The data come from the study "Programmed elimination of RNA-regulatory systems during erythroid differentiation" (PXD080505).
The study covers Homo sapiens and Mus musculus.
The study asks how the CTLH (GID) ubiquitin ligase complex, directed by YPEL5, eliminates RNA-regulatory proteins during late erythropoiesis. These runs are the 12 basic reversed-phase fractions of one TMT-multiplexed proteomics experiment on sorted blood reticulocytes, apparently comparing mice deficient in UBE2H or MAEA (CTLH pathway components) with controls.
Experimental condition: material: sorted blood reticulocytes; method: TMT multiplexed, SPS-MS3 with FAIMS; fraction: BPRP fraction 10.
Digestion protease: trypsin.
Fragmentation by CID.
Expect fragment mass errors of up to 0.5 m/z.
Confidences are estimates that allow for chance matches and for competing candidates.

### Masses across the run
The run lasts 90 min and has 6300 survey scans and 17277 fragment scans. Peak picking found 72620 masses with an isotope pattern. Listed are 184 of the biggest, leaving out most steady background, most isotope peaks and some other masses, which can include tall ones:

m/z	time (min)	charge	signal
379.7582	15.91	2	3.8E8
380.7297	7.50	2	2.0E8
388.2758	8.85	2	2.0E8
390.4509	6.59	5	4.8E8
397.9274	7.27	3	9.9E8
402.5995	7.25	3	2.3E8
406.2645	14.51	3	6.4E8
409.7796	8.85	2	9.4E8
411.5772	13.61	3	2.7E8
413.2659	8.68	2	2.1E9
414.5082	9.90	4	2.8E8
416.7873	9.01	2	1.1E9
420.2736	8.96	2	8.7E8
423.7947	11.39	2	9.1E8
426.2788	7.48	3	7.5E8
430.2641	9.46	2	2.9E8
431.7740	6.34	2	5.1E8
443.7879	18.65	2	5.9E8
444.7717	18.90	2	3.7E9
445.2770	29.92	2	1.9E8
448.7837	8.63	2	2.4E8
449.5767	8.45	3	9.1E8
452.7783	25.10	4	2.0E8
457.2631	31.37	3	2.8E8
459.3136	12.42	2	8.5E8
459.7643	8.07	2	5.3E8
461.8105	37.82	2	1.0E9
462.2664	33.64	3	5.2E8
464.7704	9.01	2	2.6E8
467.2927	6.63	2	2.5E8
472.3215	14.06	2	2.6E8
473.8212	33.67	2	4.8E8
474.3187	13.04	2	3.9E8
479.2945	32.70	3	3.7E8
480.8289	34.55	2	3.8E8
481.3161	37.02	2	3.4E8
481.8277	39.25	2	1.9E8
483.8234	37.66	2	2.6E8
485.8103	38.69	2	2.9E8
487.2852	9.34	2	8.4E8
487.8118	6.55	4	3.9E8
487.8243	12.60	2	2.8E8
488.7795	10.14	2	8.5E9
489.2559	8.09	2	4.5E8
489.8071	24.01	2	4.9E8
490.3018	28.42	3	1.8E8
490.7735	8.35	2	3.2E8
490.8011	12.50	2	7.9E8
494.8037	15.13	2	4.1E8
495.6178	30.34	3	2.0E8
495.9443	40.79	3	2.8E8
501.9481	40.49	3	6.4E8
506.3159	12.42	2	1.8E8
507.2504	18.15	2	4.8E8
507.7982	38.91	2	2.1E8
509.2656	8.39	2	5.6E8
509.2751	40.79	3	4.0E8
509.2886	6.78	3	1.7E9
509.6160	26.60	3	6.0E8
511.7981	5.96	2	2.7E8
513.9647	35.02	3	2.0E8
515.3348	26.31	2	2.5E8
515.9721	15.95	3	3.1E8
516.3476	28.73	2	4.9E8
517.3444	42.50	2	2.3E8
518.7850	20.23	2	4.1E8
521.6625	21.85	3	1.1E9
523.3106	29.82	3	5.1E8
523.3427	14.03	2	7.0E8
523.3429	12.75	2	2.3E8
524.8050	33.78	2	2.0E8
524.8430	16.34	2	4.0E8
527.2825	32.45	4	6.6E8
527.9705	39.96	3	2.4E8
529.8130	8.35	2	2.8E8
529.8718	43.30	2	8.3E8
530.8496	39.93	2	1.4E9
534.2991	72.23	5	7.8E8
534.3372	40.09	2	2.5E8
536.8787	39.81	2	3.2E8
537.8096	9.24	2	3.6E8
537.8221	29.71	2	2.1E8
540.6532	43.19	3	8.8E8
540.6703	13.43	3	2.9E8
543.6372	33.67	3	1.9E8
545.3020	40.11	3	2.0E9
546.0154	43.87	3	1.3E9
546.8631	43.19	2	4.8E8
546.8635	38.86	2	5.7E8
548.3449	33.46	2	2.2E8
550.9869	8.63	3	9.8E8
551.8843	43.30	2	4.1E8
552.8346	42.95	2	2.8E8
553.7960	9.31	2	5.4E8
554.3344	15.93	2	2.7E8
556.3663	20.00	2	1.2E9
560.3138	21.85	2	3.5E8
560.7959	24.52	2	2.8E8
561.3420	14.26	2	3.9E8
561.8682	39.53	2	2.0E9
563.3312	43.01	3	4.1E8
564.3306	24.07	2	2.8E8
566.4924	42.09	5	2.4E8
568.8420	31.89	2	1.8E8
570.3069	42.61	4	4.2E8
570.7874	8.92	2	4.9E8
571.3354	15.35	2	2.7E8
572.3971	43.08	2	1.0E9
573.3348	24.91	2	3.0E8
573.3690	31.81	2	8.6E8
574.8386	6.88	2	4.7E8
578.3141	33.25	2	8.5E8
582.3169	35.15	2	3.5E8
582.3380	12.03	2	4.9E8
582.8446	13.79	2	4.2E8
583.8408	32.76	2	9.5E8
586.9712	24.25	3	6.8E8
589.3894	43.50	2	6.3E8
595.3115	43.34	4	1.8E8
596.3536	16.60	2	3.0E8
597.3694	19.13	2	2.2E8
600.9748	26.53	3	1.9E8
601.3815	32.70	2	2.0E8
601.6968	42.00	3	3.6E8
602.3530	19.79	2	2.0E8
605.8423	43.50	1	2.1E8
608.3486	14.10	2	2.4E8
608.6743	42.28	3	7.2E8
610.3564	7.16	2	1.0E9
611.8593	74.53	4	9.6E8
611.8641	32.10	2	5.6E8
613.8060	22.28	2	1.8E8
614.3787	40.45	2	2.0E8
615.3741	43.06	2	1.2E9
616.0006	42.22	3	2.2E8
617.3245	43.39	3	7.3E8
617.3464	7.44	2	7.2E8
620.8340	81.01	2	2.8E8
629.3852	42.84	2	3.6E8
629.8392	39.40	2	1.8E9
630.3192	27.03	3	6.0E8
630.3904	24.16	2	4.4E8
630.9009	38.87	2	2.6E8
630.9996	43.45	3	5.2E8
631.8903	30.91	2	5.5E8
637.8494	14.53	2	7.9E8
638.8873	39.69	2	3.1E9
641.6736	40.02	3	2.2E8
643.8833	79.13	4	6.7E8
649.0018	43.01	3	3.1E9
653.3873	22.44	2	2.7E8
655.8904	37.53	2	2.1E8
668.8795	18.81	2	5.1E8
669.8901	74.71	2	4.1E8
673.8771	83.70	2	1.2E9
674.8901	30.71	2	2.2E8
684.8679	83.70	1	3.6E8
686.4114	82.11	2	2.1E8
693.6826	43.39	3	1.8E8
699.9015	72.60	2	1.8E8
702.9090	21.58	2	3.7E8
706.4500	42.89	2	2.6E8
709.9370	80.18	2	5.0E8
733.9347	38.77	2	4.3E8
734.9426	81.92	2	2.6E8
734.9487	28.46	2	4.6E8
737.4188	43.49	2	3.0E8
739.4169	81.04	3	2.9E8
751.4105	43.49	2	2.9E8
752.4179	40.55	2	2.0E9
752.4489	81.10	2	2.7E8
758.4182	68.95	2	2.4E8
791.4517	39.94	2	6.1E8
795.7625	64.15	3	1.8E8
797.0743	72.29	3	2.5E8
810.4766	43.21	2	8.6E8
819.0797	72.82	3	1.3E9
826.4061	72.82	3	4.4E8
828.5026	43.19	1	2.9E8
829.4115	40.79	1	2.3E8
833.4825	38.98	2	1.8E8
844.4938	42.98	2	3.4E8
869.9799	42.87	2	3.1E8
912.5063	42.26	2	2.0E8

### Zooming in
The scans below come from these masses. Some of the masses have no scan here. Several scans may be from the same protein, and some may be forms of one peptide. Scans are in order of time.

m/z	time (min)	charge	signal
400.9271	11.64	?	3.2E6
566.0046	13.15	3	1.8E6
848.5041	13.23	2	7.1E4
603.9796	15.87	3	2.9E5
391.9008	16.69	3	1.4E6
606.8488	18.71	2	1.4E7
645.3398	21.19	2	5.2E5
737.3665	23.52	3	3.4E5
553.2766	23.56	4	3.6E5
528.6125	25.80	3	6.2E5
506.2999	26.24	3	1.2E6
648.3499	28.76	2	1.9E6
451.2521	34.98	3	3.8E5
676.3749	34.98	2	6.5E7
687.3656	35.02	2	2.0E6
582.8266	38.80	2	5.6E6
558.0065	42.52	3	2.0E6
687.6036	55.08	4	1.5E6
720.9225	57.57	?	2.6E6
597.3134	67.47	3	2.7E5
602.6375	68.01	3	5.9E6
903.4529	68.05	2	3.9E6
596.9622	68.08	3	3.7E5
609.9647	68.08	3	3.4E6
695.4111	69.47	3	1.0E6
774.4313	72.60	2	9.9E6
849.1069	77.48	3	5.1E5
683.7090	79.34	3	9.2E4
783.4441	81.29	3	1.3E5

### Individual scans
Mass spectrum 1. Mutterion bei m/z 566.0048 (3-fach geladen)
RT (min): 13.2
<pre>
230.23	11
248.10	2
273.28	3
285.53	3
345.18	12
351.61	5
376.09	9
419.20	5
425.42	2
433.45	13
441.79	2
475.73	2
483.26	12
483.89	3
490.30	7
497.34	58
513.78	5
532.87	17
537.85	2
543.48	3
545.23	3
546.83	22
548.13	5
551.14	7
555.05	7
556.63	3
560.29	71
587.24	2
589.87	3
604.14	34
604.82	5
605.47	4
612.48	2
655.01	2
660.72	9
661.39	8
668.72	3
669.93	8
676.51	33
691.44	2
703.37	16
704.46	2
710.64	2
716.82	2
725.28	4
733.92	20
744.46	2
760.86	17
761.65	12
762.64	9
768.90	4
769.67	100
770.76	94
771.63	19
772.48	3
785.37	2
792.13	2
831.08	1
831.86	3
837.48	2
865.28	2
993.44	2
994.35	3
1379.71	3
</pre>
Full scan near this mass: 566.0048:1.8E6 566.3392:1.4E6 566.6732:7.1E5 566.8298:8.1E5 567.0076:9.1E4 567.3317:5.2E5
Peptide: [TMT6plex]-DK[TMT6plex]YQVNNK[TMT6plex] (prob. 99%)
Explained peaks: 345.18 (b1); 376.09 (y1); 433.45 (b3(2+)); 490.30 (y2); 497.34 (b4(2+)); 537.85 (b5-18(2+)); 546.83 (b5(2+)); 560.29 (precursor-18(3+)); 604.14 (b6(2+) or y3); 660.72 (b7(2+)); 676.51 (y7(2+)); 703.37 (y4); 704.46 (y4 13C); 993.44 (b4)

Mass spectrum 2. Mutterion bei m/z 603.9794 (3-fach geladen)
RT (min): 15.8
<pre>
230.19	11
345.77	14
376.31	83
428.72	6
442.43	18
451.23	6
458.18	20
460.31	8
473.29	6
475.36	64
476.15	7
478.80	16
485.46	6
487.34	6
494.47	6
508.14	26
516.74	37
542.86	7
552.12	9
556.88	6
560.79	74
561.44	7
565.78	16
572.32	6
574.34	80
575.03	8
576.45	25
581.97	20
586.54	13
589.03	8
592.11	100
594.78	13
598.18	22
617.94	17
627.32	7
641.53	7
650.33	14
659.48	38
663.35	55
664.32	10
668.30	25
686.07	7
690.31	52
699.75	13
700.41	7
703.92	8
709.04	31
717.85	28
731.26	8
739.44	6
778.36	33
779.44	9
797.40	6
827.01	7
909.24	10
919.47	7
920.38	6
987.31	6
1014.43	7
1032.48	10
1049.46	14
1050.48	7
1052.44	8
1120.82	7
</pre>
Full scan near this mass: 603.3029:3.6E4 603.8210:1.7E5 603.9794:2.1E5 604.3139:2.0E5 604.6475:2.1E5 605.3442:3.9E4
Peptide: C[Carbamidomethyl]GDK[TMT6plex]PNMDSTVK[TMT6plex] (prob. 99%)
Explained peaks: 345.77 (b4(2+)); 376.31 (y1); 442.43 (b6-18(2+)); 451.23 (b6(2+)); 475.36 (y2); 516.74 (b7(2+)); 560.79 (y8(2+)); 574.34 (b8(2+)); 576.45 (y3); 598.18 (precursor-18(3+)); 617.94 (b9(2+)); 659.48 (b10-18(2+)); 663.35 (y4); 664.32 (y4 13C); 668.30 (b10(2+)); 690.31 (b4); 709.04 (b11-18(2+)); 717.85 (b11(2+)); 739.44 (y9(2+)); 778.36 (y5); 779.44 (y5 13C); 909.24 (y6); 1014.43 (b7-18); 1032.48 (b7)

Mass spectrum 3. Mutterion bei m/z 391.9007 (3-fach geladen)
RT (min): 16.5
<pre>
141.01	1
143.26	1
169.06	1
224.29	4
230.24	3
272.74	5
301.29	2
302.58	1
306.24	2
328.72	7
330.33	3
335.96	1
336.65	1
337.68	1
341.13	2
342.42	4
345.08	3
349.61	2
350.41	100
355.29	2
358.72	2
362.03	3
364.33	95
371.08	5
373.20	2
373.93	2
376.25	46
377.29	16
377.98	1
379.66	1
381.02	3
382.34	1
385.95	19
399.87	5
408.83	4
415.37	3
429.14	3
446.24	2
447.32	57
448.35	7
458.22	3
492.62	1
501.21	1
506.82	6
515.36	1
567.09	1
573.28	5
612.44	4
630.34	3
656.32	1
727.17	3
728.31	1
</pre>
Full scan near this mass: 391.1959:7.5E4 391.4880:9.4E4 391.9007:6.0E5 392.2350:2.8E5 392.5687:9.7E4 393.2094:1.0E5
Peptide: [TMT6plex]-AEEPAAK[TMT6plex] (prob. 75%) or [TMT6plex]-GLDPDAK[TMT6plex] (prob. 10%)
The fragments do not clearly separate these candidates.
Explained peaks, taking the likeliest candidate: 224.29 (y2(2+)); 328.72 (b4(2+)); 364.33 (b5(2+)); 376.25 (y1); 377.29 (y1 13C); 385.95 (precursor-18(3+)); 399.87 (b6(2+)); 447.32 (y2); 448.35 (y2 13C)

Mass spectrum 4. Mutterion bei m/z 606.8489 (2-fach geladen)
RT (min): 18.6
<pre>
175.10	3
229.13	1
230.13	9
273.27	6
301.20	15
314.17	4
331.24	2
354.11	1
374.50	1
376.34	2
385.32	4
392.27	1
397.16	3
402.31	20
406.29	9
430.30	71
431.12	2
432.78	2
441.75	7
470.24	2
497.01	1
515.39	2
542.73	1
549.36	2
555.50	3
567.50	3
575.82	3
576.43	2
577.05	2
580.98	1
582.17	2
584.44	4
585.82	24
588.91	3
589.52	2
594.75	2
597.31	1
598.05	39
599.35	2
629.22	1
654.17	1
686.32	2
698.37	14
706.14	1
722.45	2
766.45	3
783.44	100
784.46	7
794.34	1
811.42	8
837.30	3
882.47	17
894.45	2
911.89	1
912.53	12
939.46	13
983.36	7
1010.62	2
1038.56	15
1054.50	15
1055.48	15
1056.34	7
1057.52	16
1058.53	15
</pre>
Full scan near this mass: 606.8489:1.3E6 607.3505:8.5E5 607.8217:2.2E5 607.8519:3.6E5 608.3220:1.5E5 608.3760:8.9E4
Peptide: [TMT6plex]-AEPGNLAGVR (prob. 99%)
Explained peaks: 175.10 (y1); 273.27 (a1); 301.20 (b1); 314.17 (y3-17); 331.24 (y3); 385.32 (y4-17); 402.31 (y4 or a2); 430.30 (b2); 431.12 (b2 13C); 515.39 (y5); 584.44 (b4); 598.05 (precursor-18(2+)); 686.32 (y7); 698.37 (b5); 766.45 (y8-17); 783.44 (y8); 784.46 (y8 13C); 811.42 (b6); 882.47 (b7); 894.45 (y9-18); 912.53 (y9); 939.46 (b8); 1038.56 (b9)

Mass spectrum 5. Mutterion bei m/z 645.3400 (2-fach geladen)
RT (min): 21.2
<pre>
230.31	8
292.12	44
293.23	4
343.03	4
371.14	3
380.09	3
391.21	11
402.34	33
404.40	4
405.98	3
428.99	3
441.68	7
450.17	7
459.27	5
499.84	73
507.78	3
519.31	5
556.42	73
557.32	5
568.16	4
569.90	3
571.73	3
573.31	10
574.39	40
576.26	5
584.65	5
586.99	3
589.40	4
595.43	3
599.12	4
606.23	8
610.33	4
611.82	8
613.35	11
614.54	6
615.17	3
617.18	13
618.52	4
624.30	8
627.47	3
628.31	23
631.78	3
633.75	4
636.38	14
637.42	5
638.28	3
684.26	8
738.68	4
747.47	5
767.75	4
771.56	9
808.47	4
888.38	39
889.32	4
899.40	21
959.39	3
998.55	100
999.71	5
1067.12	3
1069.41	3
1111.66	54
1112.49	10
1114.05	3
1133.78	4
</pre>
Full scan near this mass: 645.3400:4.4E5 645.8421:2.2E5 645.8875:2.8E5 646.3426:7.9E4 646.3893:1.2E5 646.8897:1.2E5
Peptide: [TMT6plex]-TAGPQSQVLC[Carbamidomethyl] (prob. 99%)
Explained peaks: 292.12 (y2); 391.21 (y3); 402.34 (b2); 459.27 (b3); 519.31 (y4); 556.42 (b4); 557.32 (b4 13C); 606.23 (y5); 636.38 (precursor-18(2+)); 684.26 (b5); 771.56 (b6); 888.38 (y8); 889.32 (y8 13C); 899.40 (b7); 959.39 (y9); 998.55 (b8); 999.71 (b8 13C); 1111.66 (b9); 1112.49 (b9 13C)

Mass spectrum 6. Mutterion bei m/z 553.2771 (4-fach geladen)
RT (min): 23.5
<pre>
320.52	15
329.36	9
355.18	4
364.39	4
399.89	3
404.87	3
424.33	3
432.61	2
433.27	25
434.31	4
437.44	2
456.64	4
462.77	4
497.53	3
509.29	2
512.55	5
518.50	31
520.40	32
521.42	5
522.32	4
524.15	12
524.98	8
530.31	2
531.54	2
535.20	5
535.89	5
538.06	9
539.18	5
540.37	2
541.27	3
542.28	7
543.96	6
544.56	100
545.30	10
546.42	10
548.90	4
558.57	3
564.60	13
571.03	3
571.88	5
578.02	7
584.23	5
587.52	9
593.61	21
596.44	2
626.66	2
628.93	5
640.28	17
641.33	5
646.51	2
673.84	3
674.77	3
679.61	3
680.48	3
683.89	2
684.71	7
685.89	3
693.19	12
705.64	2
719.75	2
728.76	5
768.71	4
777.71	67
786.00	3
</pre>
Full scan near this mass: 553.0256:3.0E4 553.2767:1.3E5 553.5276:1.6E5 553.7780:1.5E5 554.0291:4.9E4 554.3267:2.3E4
Peptide: [TMT6plex]-GHTDSVQDISFDHSGK[TMT6plex] with a sodium ion in place of a proton (+21.982 Da); the site is not settled (prob. 90%)
Explained peaks: 329.36 (y4(2+)); 424.33 (b2); 433.27 (y2); 434.31 (y2 13C); 520.40 (y3); 521.42 (y3 13C); 546.42 (b8(2+)); 564.60 (b13(3+)); 593.61 (b14(3+) or b9-18(2+)); 640.28 (b4); 641.33 (b4 13C); 693.19 (y10(2+)); 777.71 (b12(2+))

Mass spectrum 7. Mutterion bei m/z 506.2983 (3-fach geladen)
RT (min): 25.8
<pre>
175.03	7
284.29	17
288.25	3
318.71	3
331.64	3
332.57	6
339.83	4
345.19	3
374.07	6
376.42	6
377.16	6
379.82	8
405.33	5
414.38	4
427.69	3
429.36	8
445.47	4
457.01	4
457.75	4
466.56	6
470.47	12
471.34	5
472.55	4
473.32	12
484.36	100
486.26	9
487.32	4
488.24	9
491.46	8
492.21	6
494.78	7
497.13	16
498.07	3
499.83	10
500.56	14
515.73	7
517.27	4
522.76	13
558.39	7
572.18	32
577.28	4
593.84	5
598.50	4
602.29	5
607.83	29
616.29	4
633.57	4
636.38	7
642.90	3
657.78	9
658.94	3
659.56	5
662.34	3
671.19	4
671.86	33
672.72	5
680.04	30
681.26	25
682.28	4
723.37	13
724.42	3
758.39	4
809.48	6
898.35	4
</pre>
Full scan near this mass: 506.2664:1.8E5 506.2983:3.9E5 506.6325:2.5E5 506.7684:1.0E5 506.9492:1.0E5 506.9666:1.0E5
Peptide: [TMT6plex]-TRPPLSYVAQR (prob. 99%)
Explained peaks: 175.03 (y1); 318.71 (y5(2+)); 473.32 (y4); 500.56 (precursor-18(3+)); 522.76 (b7(2+)); 572.18 (b8(2+)); 593.84 (y10(2+)); 607.83 (b9(2+)); 636.38 (y5); 671.86 (b10(2+)); 723.37 (y6); 724.42 (y6 13C)

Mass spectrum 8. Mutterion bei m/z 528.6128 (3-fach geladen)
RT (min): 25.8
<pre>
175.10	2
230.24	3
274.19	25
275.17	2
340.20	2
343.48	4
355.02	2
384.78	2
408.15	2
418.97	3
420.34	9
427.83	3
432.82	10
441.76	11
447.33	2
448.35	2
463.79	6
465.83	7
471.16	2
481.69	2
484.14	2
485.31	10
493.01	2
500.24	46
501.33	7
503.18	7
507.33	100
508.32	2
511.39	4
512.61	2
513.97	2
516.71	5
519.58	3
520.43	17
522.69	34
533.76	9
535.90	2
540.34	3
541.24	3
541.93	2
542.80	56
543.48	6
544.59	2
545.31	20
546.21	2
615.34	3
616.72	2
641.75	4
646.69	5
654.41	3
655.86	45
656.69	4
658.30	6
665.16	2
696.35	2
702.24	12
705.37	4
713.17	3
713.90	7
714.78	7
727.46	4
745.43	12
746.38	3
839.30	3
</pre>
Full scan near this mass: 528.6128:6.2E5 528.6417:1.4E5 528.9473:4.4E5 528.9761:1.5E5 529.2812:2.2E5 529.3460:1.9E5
Peptide: [TMT6plex]-LSDLSHSDPEVR (prob. 99%)
Explained peaks: 175.10 (y1); 274.19 (y2); 420.34 (y7(2+)); 432.82 (b6-18(2+)); 441.76 (b6(2+)); 463.79 (y8(2+)); 485.31 (b7(2+)); 500.24 (y4); 501.33 (y4 13C); 520.43 (y9(2+)); 522.69 (precursor-18(3+)); 533.76 (b8-18(2+)); 542.80 (b8(2+)); 545.31 (b3); 546.21 (b3 13C); 615.34 (y5); 655.86 (b10(2+)); 658.30 (b4); 702.24 (y6); 705.37 (b11(2+)); 745.43 (b5); 746.38 (b5 13C); 839.30 (y7)

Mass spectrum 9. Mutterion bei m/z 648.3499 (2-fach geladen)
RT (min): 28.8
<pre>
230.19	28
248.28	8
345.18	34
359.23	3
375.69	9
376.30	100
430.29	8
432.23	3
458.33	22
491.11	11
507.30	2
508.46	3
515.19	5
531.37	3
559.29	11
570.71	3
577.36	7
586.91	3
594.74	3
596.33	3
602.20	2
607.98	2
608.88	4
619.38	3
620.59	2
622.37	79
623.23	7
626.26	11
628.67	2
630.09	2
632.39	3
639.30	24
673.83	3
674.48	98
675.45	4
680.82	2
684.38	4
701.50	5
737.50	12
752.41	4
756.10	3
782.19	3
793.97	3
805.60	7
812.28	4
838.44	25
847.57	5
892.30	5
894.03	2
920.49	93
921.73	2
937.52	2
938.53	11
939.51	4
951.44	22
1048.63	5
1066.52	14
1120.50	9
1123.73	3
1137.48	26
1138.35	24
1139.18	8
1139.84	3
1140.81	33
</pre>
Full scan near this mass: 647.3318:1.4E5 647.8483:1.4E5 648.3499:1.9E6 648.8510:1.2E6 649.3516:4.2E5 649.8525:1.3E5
Peptide: [TMT6plex]-DLTDMDK[TMT6plex] (prob. 99%)
Explained peaks: 345.18 (b1); 359.23 (y1-17); 376.30 (y1); 430.29 (a2); 458.33 (b2); 531.37 (a3); 559.29 (b3); 622.37 (y3); 623.23 (y3 13C); 639.30 (precursor-18(2+)); 674.48 (b4); 675.45 (b4 13C); 737.50 (y4); 838.44 (y5); 920.49 (b6); 951.44 (y6)

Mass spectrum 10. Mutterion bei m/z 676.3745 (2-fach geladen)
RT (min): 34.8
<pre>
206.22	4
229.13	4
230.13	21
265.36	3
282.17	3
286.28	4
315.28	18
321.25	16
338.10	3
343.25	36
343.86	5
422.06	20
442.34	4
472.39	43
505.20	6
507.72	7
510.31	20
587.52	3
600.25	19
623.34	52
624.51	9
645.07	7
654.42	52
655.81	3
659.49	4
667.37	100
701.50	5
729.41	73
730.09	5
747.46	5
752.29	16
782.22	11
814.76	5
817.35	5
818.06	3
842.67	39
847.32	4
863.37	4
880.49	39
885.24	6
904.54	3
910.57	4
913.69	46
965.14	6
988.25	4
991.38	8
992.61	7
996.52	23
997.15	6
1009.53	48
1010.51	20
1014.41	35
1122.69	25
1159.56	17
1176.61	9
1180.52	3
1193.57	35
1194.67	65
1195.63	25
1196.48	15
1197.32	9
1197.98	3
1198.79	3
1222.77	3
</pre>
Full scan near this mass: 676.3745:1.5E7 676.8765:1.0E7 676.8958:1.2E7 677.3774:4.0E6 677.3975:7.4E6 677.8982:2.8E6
Peptide: [TMT6plex]-LEQEIATYR (prob. 99%)
Explained peaks: 315.28 (a1); 321.25 (y2-17); 338.10 (y2); 343.25 (b1); 472.39 (b2); 505.20 (y8(2+)); 510.31 (y4); 600.25 (b3); 623.34 (y5); 624.51 (y5 13C); 667.37 (precursor-18(2+)); 701.50 (a4); 729.41 (b4); 752.29 (y6); 842.67 (b5); 863.37 (y7-17); 880.49 (y7); 913.69 (b6); 991.38 (y8-18); 996.52 (b7-18); 1009.53 (y8); 1010.51 (y8 13C); 1014.41 (b7); 1159.56 (b8-18)

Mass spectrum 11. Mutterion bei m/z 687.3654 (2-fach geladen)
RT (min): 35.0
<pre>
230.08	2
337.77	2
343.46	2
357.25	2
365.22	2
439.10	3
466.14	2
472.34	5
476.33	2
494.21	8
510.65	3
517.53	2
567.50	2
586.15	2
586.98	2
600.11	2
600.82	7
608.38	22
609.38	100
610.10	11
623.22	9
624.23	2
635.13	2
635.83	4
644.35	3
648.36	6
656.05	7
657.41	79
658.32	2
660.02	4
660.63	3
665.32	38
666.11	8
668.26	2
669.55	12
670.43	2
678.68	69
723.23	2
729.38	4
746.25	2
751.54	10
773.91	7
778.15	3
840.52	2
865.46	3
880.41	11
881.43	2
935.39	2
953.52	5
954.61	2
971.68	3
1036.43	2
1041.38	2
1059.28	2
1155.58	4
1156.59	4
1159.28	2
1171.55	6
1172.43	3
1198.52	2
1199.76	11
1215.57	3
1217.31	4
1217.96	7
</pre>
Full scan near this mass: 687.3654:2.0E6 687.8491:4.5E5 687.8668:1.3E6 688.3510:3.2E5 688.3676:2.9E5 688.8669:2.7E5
Relative to scan 10, this peptide measures about 21.98 Da heavier. Shared peaks include scan 10's b2 and y5. Moved by the same mass: scan 10's b4 to 751.54, b6 to 935.39.
Peptide: [TMT6plex]-LEQEIATYR, carrying a sodium ion in place of a proton (+21.982 Da) at an undetermined site (prob. 75%)
Explained peaks: 472.34 (b2); 623.22 (y5); 624.23 (y5 13C); 678.68 (precursor-18(2+)); 751.54 (b4); 935.39 (b6); 1199.76 (b8)

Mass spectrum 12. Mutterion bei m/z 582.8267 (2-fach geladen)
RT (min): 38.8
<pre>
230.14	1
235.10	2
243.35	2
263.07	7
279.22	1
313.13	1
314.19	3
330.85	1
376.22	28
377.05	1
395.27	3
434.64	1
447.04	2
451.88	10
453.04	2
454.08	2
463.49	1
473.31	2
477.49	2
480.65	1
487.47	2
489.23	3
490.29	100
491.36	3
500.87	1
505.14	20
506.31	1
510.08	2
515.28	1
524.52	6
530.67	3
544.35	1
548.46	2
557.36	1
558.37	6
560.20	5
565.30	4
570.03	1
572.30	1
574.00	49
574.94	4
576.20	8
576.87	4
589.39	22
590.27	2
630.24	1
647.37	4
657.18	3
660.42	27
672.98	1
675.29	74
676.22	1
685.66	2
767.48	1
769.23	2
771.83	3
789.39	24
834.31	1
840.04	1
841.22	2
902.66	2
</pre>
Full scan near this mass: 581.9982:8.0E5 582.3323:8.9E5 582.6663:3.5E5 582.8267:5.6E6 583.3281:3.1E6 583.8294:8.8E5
Peptide: DFLEAVNK[TMT6plex] (prob. 99%)
Explained peaks: 263.07 (b2); 376.22 (y1 or b3); 395.27 (y5(2+)); 451.88 (y6(2+)); 473.31 (y2-17); 490.29 (y2); 491.36 (y2 13C); 505.14 (b4); 506.31 (b4 13C); 558.37 (b5-18); 574.00 (precursor-18(2+)); 576.20 (b5); 589.39 (y3); 590.27 (y3 13C); 647.37 (a6); 660.42 (y4); 675.29 (b6); 676.22 (b6 13C); 789.39 (y5 or b7); 902.66 (y6)

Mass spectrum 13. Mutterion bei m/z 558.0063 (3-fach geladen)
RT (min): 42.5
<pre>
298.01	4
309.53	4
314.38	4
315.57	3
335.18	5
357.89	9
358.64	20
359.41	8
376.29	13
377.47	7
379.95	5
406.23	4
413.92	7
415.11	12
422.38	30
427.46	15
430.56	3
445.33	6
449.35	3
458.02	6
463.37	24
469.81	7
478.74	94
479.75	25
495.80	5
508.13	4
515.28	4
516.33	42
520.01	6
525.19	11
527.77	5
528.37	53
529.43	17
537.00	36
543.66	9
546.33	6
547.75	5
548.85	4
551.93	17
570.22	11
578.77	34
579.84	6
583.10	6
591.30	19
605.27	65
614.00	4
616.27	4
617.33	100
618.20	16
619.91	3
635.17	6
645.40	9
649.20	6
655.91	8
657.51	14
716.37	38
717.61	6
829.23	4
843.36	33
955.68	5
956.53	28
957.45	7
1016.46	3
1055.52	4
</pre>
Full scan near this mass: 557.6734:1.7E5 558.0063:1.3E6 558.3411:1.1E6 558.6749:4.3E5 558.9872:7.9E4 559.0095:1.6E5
Peptide: [TMT6plex]-SLVQGELVTAS[Dehydrated]K[TMT6plex] (prob. 25%) or [TMT6plex]-SLVQGELVT[Dehydrated]ASK[TMT6plex] (prob. 20%)
The doubt is over which residue is modified.
Explained peaks, taking the likeliest candidate: 357.89 (b5(2+)); 358.64 (y5(2+)); 376.29 (y1); 415.11 (y6(2+)); 422.38 (b6(2+)); 445.33 (y2); 478.74 (b7(2+)); 516.33 (y3); 528.37 (b8(2+)); 578.77 (b9(2+)); 605.27 (b10-18(2+)); 617.33 (y4); 618.20 (y4 13C); 657.51 (b4); 716.37 (y5); 843.36 (b6); 956.53 (b7); 957.45 (b7 13C); 1055.52 (b8)

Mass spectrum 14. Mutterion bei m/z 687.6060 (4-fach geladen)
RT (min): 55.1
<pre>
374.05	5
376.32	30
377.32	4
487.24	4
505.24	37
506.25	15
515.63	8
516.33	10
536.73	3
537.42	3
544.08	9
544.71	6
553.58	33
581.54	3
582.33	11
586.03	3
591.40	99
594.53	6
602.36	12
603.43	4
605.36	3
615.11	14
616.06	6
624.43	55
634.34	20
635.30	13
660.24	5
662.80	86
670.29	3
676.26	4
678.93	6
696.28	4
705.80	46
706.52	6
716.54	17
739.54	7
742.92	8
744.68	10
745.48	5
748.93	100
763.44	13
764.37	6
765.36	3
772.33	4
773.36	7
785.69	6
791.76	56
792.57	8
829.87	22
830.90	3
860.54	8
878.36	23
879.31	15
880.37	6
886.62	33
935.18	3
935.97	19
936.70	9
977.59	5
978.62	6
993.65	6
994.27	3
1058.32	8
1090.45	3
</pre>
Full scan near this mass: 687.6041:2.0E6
Peptide: [TMT6plex]-SLGDVAYHDYHGILVDEEEK[TMT6plex] (prob. 99%)
Explained peaks: 376.32 (y1); 377.32 (y1 13C); 505.24 (y2); 506.25 (y2 13C); 591.40 (b14(3+)); 602.36 (b4); 603.43 (b4 13C); 624.43 (b15(3+)); 634.34 (y3); 662.80 (b16(3+)); 705.80 (b17(3+)); 744.68 (b11(2+)); 763.44 (y4); 764.37 (y4 13C); 791.76 (b19(3+)); 860.54 (y5-18); 878.36 (y5); 879.31 (y5 13C); 935.97 (b15(2+)); 977.59 (y6)

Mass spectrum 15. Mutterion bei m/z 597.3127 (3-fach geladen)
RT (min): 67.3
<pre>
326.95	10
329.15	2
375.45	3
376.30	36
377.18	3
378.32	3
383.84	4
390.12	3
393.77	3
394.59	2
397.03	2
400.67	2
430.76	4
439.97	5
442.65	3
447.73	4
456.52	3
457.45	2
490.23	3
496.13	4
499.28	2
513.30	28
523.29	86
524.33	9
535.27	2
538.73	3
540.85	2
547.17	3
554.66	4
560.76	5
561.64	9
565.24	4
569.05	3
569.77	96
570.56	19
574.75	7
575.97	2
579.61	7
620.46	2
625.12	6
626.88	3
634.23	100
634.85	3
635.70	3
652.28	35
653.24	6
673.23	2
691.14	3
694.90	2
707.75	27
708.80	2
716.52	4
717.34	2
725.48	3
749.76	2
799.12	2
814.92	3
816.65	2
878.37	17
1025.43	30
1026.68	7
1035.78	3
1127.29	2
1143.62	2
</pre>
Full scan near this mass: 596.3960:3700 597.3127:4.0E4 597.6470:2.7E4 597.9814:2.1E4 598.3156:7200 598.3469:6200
Peptide: [TMT6plex]-SEDTTDFLEFK[TMT6plex] (prob. 99%)
Explained peaks: 326.95 (y3(2+)); 376.30 (y1); 377.18 (y1 13C); 513.30 (b7(2+)); 523.29 (y2); 524.33 (y2 13C); 569.77 (b8(2+)); 634.23 (b9(2+)); 652.28 (y3); 653.24 (y3 13C); 707.75 (b10(2+)); 878.37 (b6); 1025.43 (b7)

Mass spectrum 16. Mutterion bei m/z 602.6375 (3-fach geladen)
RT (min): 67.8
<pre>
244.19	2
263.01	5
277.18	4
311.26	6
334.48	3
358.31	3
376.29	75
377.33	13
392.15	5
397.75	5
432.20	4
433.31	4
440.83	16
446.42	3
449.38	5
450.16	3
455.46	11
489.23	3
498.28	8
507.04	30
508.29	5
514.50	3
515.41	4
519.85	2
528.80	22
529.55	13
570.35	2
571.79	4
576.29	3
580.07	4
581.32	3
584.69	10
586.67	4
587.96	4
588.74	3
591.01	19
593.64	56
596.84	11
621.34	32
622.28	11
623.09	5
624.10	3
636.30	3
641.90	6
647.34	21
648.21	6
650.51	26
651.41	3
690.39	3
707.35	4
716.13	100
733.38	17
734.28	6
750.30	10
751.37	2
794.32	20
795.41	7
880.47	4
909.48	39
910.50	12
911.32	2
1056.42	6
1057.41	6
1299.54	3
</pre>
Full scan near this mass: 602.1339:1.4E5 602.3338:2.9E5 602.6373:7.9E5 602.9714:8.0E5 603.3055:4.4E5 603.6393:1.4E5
Peptide: [TMT6plex]-MAGSAFDFENMK[TMT6plex] (prob. 99%)
Explained peaks: 311.26 (y3(2+)); 358.31 (y1-18); 376.29 (y1); 377.33 (y1 13C); 397.75 (b6(2+)); 432.20 (b2); 449.38 (y5(2+)); 455.46 (b7(2+)); 489.23 (b3); 507.04 (y6(2+)); 528.80 (b8(2+)); 576.29 (b4); 584.69 (b9-18(2+) or b9-17(2+)); 593.64 (b9(2+)); 596.84 (precursor-18(3+)); 621.34 (y3); 622.28 (y3 13C); 647.34 (b5); 648.21 (b5 13C); 650.51 (b10(2+) or y9-18(2+)); 716.13 (b11(2+)); 733.38 (y4-17); 734.28 (y4-17 13C); 750.30 (y4); 751.37 (y4 13C); 794.32 (b6); 795.41 (b6 13C); 880.47 (y5-17); 909.48 (b7); 910.50 (b7 13C); 1056.42 (b8); 1299.54 (b10)

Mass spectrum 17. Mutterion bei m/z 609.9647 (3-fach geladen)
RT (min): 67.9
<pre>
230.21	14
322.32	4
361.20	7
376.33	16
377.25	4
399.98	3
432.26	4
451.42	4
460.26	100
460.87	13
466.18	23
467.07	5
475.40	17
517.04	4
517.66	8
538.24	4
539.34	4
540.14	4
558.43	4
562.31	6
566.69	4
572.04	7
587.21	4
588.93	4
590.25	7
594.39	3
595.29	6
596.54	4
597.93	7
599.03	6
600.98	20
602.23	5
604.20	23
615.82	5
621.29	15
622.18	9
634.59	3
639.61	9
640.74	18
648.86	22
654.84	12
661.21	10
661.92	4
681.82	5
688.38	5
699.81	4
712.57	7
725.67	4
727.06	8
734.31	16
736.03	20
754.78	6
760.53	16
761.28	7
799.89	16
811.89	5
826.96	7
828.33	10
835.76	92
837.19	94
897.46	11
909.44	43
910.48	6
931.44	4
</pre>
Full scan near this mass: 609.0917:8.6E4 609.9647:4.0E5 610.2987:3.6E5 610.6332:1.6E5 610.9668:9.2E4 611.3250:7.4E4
Peptide: [TMT6plex]-MAGSAFDFENMK[TMT6plex] plus a sodium ion in place of a proton (+21.982 Da), site not determined (prob. 40%)
Explained peaks: 361.20 (b1); 376.33 (y1); 377.25 (y1 13C); 432.26 (b2); 466.18 (b7(2+)); 517.66 (y6(2+)); 621.29 (y3); 661.21 (b10(2+) or y9-18(2+)); 734.31 (y11(2+)); 897.46 (y5); 931.44 (b7)

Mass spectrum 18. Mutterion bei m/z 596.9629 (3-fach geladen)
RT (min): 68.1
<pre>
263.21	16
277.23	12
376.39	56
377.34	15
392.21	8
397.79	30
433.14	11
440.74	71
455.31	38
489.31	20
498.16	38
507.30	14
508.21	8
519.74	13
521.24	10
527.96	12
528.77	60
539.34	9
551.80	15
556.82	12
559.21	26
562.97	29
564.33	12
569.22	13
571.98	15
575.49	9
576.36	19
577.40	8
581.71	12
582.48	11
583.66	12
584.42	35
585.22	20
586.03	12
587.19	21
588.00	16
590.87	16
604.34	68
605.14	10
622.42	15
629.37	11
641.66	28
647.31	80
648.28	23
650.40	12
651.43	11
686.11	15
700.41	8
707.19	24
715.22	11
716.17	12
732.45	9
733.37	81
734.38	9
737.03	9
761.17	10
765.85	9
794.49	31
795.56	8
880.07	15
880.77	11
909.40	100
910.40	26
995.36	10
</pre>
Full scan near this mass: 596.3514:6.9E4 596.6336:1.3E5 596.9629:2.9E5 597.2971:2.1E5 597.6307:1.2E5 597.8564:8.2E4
Against scan 16, the neutral mass is about 17.02 Da lighter. The peaks in common include scan 16's b4, b5, b6, b6(2+), b7, b7(2+), b8(2+) and y1. Shifted by that mass, divided by the ion's charge: scan 16's y3 to 604.34, y4 to 733.37, y5(2+) to 440.74, y6(2+) to 498.16.
Peptide: [TMT6plex]-MAGSAFDFEN[Ammonia-loss]MK[TMT6plex] (prob. 75%)
Explained peaks: 376.39 (y1); 377.34 (y1 13C); 397.79 (b6(2+)); 440.74 (y5(2+)); 455.31 (b7(2+)); 498.16 (y6(2+)); 507.30 (y2); 528.77 (b8(2+)); 571.98 (y7(2+)); 576.36 (b4); 577.40 (b4 13C); 584.42 (b9-18(2+)); 604.34 (y3); 629.37 (b5-18); 647.31 (b5); 648.28 (b5 13C); 733.37 (y4); 734.38 (y4 13C); 794.49 (b6); 795.56 (b6 13C); 909.40 (b7); 910.40 (b7 13C)

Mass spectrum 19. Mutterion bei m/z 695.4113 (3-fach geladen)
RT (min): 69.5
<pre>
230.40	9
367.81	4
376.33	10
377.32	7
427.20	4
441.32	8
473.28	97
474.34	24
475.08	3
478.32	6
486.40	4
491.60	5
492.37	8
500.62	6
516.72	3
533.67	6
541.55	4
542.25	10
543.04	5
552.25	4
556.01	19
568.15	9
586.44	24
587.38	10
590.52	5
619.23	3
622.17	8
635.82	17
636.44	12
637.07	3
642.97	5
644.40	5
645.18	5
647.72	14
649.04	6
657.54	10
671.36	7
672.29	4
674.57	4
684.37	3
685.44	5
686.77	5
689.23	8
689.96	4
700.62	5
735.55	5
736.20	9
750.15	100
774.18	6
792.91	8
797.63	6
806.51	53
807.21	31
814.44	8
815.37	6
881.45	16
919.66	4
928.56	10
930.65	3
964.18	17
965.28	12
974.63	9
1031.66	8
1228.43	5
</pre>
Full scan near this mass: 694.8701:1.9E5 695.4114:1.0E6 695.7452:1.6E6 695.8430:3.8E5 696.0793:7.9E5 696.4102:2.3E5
Peptide: [TMT6plex]-K[TMT6plex]FFTQC[Carbamidomethyl]DILPK[TMT6plex] (prob. 99%)
Explained peaks: 367.81 (b2(2+)); 376.33 (y1); 441.32 (b3(2+)); 473.28 (y2); 474.34 (y2 13C); 556.01 (b5(2+)); 586.44 (y3); 635.82 (b6(2+)); 750.15 (b8(2+)); 806.51 (b9(2+)); 814.44 (y5); 815.37 (y5 13C); 881.45 (b3); 974.63 (y6)

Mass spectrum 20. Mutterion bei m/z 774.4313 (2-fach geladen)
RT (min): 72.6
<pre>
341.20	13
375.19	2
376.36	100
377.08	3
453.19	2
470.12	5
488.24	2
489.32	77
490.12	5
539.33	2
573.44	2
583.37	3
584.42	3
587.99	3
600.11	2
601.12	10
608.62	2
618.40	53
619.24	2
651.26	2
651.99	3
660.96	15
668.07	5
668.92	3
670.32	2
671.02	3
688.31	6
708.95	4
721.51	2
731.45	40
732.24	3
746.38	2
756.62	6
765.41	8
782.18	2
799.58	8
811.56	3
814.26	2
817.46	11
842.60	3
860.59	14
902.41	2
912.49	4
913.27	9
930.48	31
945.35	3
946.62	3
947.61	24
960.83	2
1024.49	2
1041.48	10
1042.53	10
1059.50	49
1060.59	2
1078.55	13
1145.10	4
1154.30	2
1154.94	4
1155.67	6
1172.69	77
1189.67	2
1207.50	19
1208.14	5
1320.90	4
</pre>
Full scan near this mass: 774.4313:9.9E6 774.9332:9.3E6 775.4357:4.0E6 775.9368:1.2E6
Peptide: NLIEMSELEIK[TMT6plex] (prob. 99%)
Explained peaks: 341.20 (b3); 376.36 (y1); 453.19 (b4-17); 470.12 (b4); 489.32 (y2); 490.12 (y2 13C); 583.37 (b5-18); 601.12 (b5); 618.40 (y3); 619.24 (y3 13C); 660.96 (y9(2+)); 670.32 (b6-18); 688.31 (b6); 731.45 (y4); 765.41 (precursor-18(2+)); 817.46 (b7); 842.60 (y5-18); 860.59 (y5); 912.49 (b8-18); 913.27 (b8-17); 930.48 (b8); 947.61 (y6); 1041.48 (b9-18); 1042.53 (b9-17); 1059.50 (b9); 1078.55 (y7); 1155.67 (b10-17); 1172.69 (b10); 1189.67 (y8-18); 1207.50 (y8); 1320.90 (y9)

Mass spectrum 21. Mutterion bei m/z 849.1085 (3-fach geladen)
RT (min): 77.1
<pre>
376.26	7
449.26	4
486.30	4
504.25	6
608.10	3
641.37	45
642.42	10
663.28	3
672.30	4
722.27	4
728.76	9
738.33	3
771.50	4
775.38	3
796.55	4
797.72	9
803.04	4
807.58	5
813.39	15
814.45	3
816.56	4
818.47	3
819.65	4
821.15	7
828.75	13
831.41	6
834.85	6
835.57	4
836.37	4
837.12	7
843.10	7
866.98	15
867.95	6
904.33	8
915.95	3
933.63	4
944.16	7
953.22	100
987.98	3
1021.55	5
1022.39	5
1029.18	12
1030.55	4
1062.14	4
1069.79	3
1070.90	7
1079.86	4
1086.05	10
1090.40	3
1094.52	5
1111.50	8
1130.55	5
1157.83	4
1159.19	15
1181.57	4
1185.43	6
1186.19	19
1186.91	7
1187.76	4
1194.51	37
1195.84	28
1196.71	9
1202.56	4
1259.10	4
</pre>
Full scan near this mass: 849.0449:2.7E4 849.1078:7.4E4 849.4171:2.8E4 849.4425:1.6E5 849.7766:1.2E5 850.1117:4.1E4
Peptide: [TMT6plex]-GTTGTQASFLQLFEGDHQK[TMT6plex] and a sodium ion in place of a proton (+21.982 Da), position not fixed by the fragments (prob. 90%)
Explained peaks: 376.26 (y1); 486.30 (y2-18); 504.25 (y2); 641.37 (y3); 642.42 (y3 13C); 775.38 (b6); 813.39 (y5); 814.45 (y5 13C); 866.98 (b14(2+)); 933.63 (b8); 953.22 (b16(2+)); 1021.55 (b17(2+)); 1029.18 (y16(2+)); 1094.52 (y7-17); 1111.50 (y7)

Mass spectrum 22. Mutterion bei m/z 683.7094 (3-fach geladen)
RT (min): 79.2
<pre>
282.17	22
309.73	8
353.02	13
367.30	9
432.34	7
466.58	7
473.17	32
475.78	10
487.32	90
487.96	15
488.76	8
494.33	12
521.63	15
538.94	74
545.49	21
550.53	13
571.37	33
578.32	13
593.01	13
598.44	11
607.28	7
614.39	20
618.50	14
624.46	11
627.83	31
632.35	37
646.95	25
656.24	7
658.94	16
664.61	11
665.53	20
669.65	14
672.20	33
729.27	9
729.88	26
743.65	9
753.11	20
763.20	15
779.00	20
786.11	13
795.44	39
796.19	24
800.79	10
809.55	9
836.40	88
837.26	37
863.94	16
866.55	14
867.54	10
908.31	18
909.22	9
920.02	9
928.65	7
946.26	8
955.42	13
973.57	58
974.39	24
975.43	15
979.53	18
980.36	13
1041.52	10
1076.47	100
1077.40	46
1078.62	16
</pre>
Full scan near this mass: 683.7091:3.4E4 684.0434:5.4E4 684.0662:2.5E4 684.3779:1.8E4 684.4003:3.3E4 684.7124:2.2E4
Peptide: [TMT6plex]-QYPFAHPAIYSLLSGR (prob. 99%)
Explained peaks: 309.73 (b3(2+)); 432.34 (y4); 487.32 (b6(2+)); 538.94 (y10(2+)); 545.49 (y5); 571.37 (b8(2+)); 607.28 (y11(2+)); 614.39 (y6-18); 618.50 (b3); 627.83 (b9(2+)); 632.35 (y6); 753.11 (b11(2+)); 795.44 (y7); 809.55 (b12(2+)); 836.40 (b5); 837.26 (b5 13C); 908.31 (y8); 909.22 (y8 13C); 955.42 (b6-18); 973.57 (b6); 974.39 (b6 13C); 979.53 (y9); 980.36 (y9 13C); 1076.47 (y10); 1077.40 (y10 13C)

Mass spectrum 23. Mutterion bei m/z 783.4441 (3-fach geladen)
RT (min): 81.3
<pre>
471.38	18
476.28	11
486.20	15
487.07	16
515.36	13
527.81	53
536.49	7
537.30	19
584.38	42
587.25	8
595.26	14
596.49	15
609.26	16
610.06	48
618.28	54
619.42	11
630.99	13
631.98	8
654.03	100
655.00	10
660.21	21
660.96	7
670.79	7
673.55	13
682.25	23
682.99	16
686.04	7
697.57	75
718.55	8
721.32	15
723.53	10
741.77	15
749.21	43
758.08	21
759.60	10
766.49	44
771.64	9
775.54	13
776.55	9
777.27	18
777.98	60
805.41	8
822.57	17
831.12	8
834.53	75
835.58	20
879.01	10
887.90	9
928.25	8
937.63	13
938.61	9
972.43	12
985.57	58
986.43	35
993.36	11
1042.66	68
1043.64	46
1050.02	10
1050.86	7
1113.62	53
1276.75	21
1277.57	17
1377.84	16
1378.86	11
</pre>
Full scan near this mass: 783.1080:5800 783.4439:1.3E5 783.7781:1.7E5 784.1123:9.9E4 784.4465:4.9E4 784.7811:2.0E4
Peptide: [TMT6plex]-YGASLLHTYAGPSLLVLSTR (prob. 99%)
Explained peaks: 476.28 (y4); 486.20 (b7(2+)); 610.06 (y17(3+)); 618.28 (b9(2+)); 654.03 (b10(2+)); 673.55 (b11-18(2+)); 682.25 (b11(2+)); 758.08 (y14(2+)); 831.12 (b14(2+)); 834.53 (b6); 835.58 (b6 13C); 928.25 (b16-18(2+)); 985.57 (y9); 986.43 (y9 13C); 1042.66 (y10); 1043.64 (y10 13C); 1113.62 (y11); 1276.75 (y12); 1277.57 (y12 13C); 1377.84 (y13); 1378.86 (y13 13C)

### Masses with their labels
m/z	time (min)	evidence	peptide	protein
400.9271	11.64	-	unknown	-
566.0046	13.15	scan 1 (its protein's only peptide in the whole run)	[TMT6plex]-DK[TMT6plex]YQVNNK[TMT6plex]	Plaat3 (rests on one peptide)
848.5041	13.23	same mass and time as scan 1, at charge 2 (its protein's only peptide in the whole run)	[TMT6plex]-DK[TMT6plex]YQVNNK[TMT6plex]	Plaat3 (rests on one peptide)
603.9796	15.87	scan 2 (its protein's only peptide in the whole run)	C[Carbamidomethyl]GDK[TMT6plex]PNMDSTVK[TMT6plex]	Elp1 (rests on one peptide)
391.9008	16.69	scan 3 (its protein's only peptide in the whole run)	[TMT6plex]-AEEPAAK[TMT6plex] (uncertain)	Trmt6, if the peptide is right (rests on one peptide)
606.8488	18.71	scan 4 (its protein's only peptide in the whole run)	[TMT6plex]-AEPGNLAGVR	Nubp2 (rests on one peptide)
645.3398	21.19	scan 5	[TMT6plex]-TAGPQSQVLC[Carbamidomethyl]	Add1
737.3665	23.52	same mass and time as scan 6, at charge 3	[TMT6plex]-GHTDSVQDISFDHSGK[TMT6plex] and a sodium ion in place of a proton (+21.982 Da), position not fixed by the fragments	Pafah1b1
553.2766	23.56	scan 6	[TMT6plex]-GHTDSVQDISFDHSGK[TMT6plex], carrying a sodium ion in place of a proton (+21.982 Da) at an undetermined site	Pafah1b1
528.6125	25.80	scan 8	[TMT6plex]-LSDLSHSDPEVR	Heatr6
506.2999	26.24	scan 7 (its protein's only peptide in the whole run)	[TMT6plex]-TRPPLSYVAQR	Vsir (rests on one peptide)
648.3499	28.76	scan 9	[TMT6plex]-DLTDMDK[TMT6plex]	Cdc27 (or a close relative)
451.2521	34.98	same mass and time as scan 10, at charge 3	[TMT6plex]-LEQEIATYR	Krt17 (or a close relative), a contaminant
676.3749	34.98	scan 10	[TMT6plex]-LEQEIATYR	Krt17 (or a close relative), a contaminant
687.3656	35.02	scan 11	[TMT6plex]-LEQEIATYR with a sodium ion in place of a proton (+21.982 Da) (unlocalised) (uncertain)	Krt17 (or a close relative), a contaminant, if the peptide is right
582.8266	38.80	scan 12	DFLEAVNK[TMT6plex]	Psmc2
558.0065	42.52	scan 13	[TMT6plex]-SLVQGELVTAS[Dehydrated]K[TMT6plex] (only a guess)	Add1, if the peptide is right
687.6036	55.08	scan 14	[TMT6plex]-SLGDVAYHDYHGILVDEEEK[TMT6plex]	Add1
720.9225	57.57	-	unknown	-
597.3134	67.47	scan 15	[TMT6plex]-SEDTTDFLEFK[TMT6plex]	Heatr6
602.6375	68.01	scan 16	[TMT6plex]-MAGSAFDFENMK[TMT6plex]	Gdi1
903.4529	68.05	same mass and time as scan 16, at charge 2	[TMT6plex]-MAGSAFDFENMK[TMT6plex]	Gdi1
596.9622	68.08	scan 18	[TMT6plex]-MAGSAFDFEN[Ammonia-loss]MK[TMT6plex] (uncertain)	Gdi1, if the peptide is right
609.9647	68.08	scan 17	[TMT6plex]-MAGSAFDFENMK[TMT6plex] with a sodium ion in place of a proton (+21.982 Da); the site is not settled (only a guess)	Gdi1, if the peptide is right
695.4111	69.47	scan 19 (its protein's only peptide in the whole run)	[TMT6plex]-K[TMT6plex]FFTQC[Carbamidomethyl]DILPK[TMT6plex]	Cul5 (rests on one peptide)
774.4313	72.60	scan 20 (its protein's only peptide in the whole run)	NLIEMSELEIK[TMT6plex]	Snx5 (rests on one peptide)
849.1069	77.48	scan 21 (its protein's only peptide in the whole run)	[TMT6plex]-GTTGTQASFLQLFEGDHQK[TMT6plex] plus a sodium ion in place of a proton (+21.982 Da), site not determined	Adsl (rests on one peptide)
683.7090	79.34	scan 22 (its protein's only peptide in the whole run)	[TMT6plex]-QYPFAHPAIYSLLSGR	Smcr8 (rests on one peptide)
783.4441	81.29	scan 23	[TMT6plex]-YGASLLHTYAGPSLLVLSTR	Myo18a

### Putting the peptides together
- Scans 5 and 14: 2 peptides of Alpha-adducin (Add1, Q9QYC0). These scans cover residues 264-283 and 516-525 of its 735 residues. Scan 13 may belong here too.
- Scans 8 and 15: 2 peptides of HEAT repeat-containing protein 6 (Heatr6, Q6P1G0). These scans cover residues 171-182 and 1056-1066 of its 1184 residues.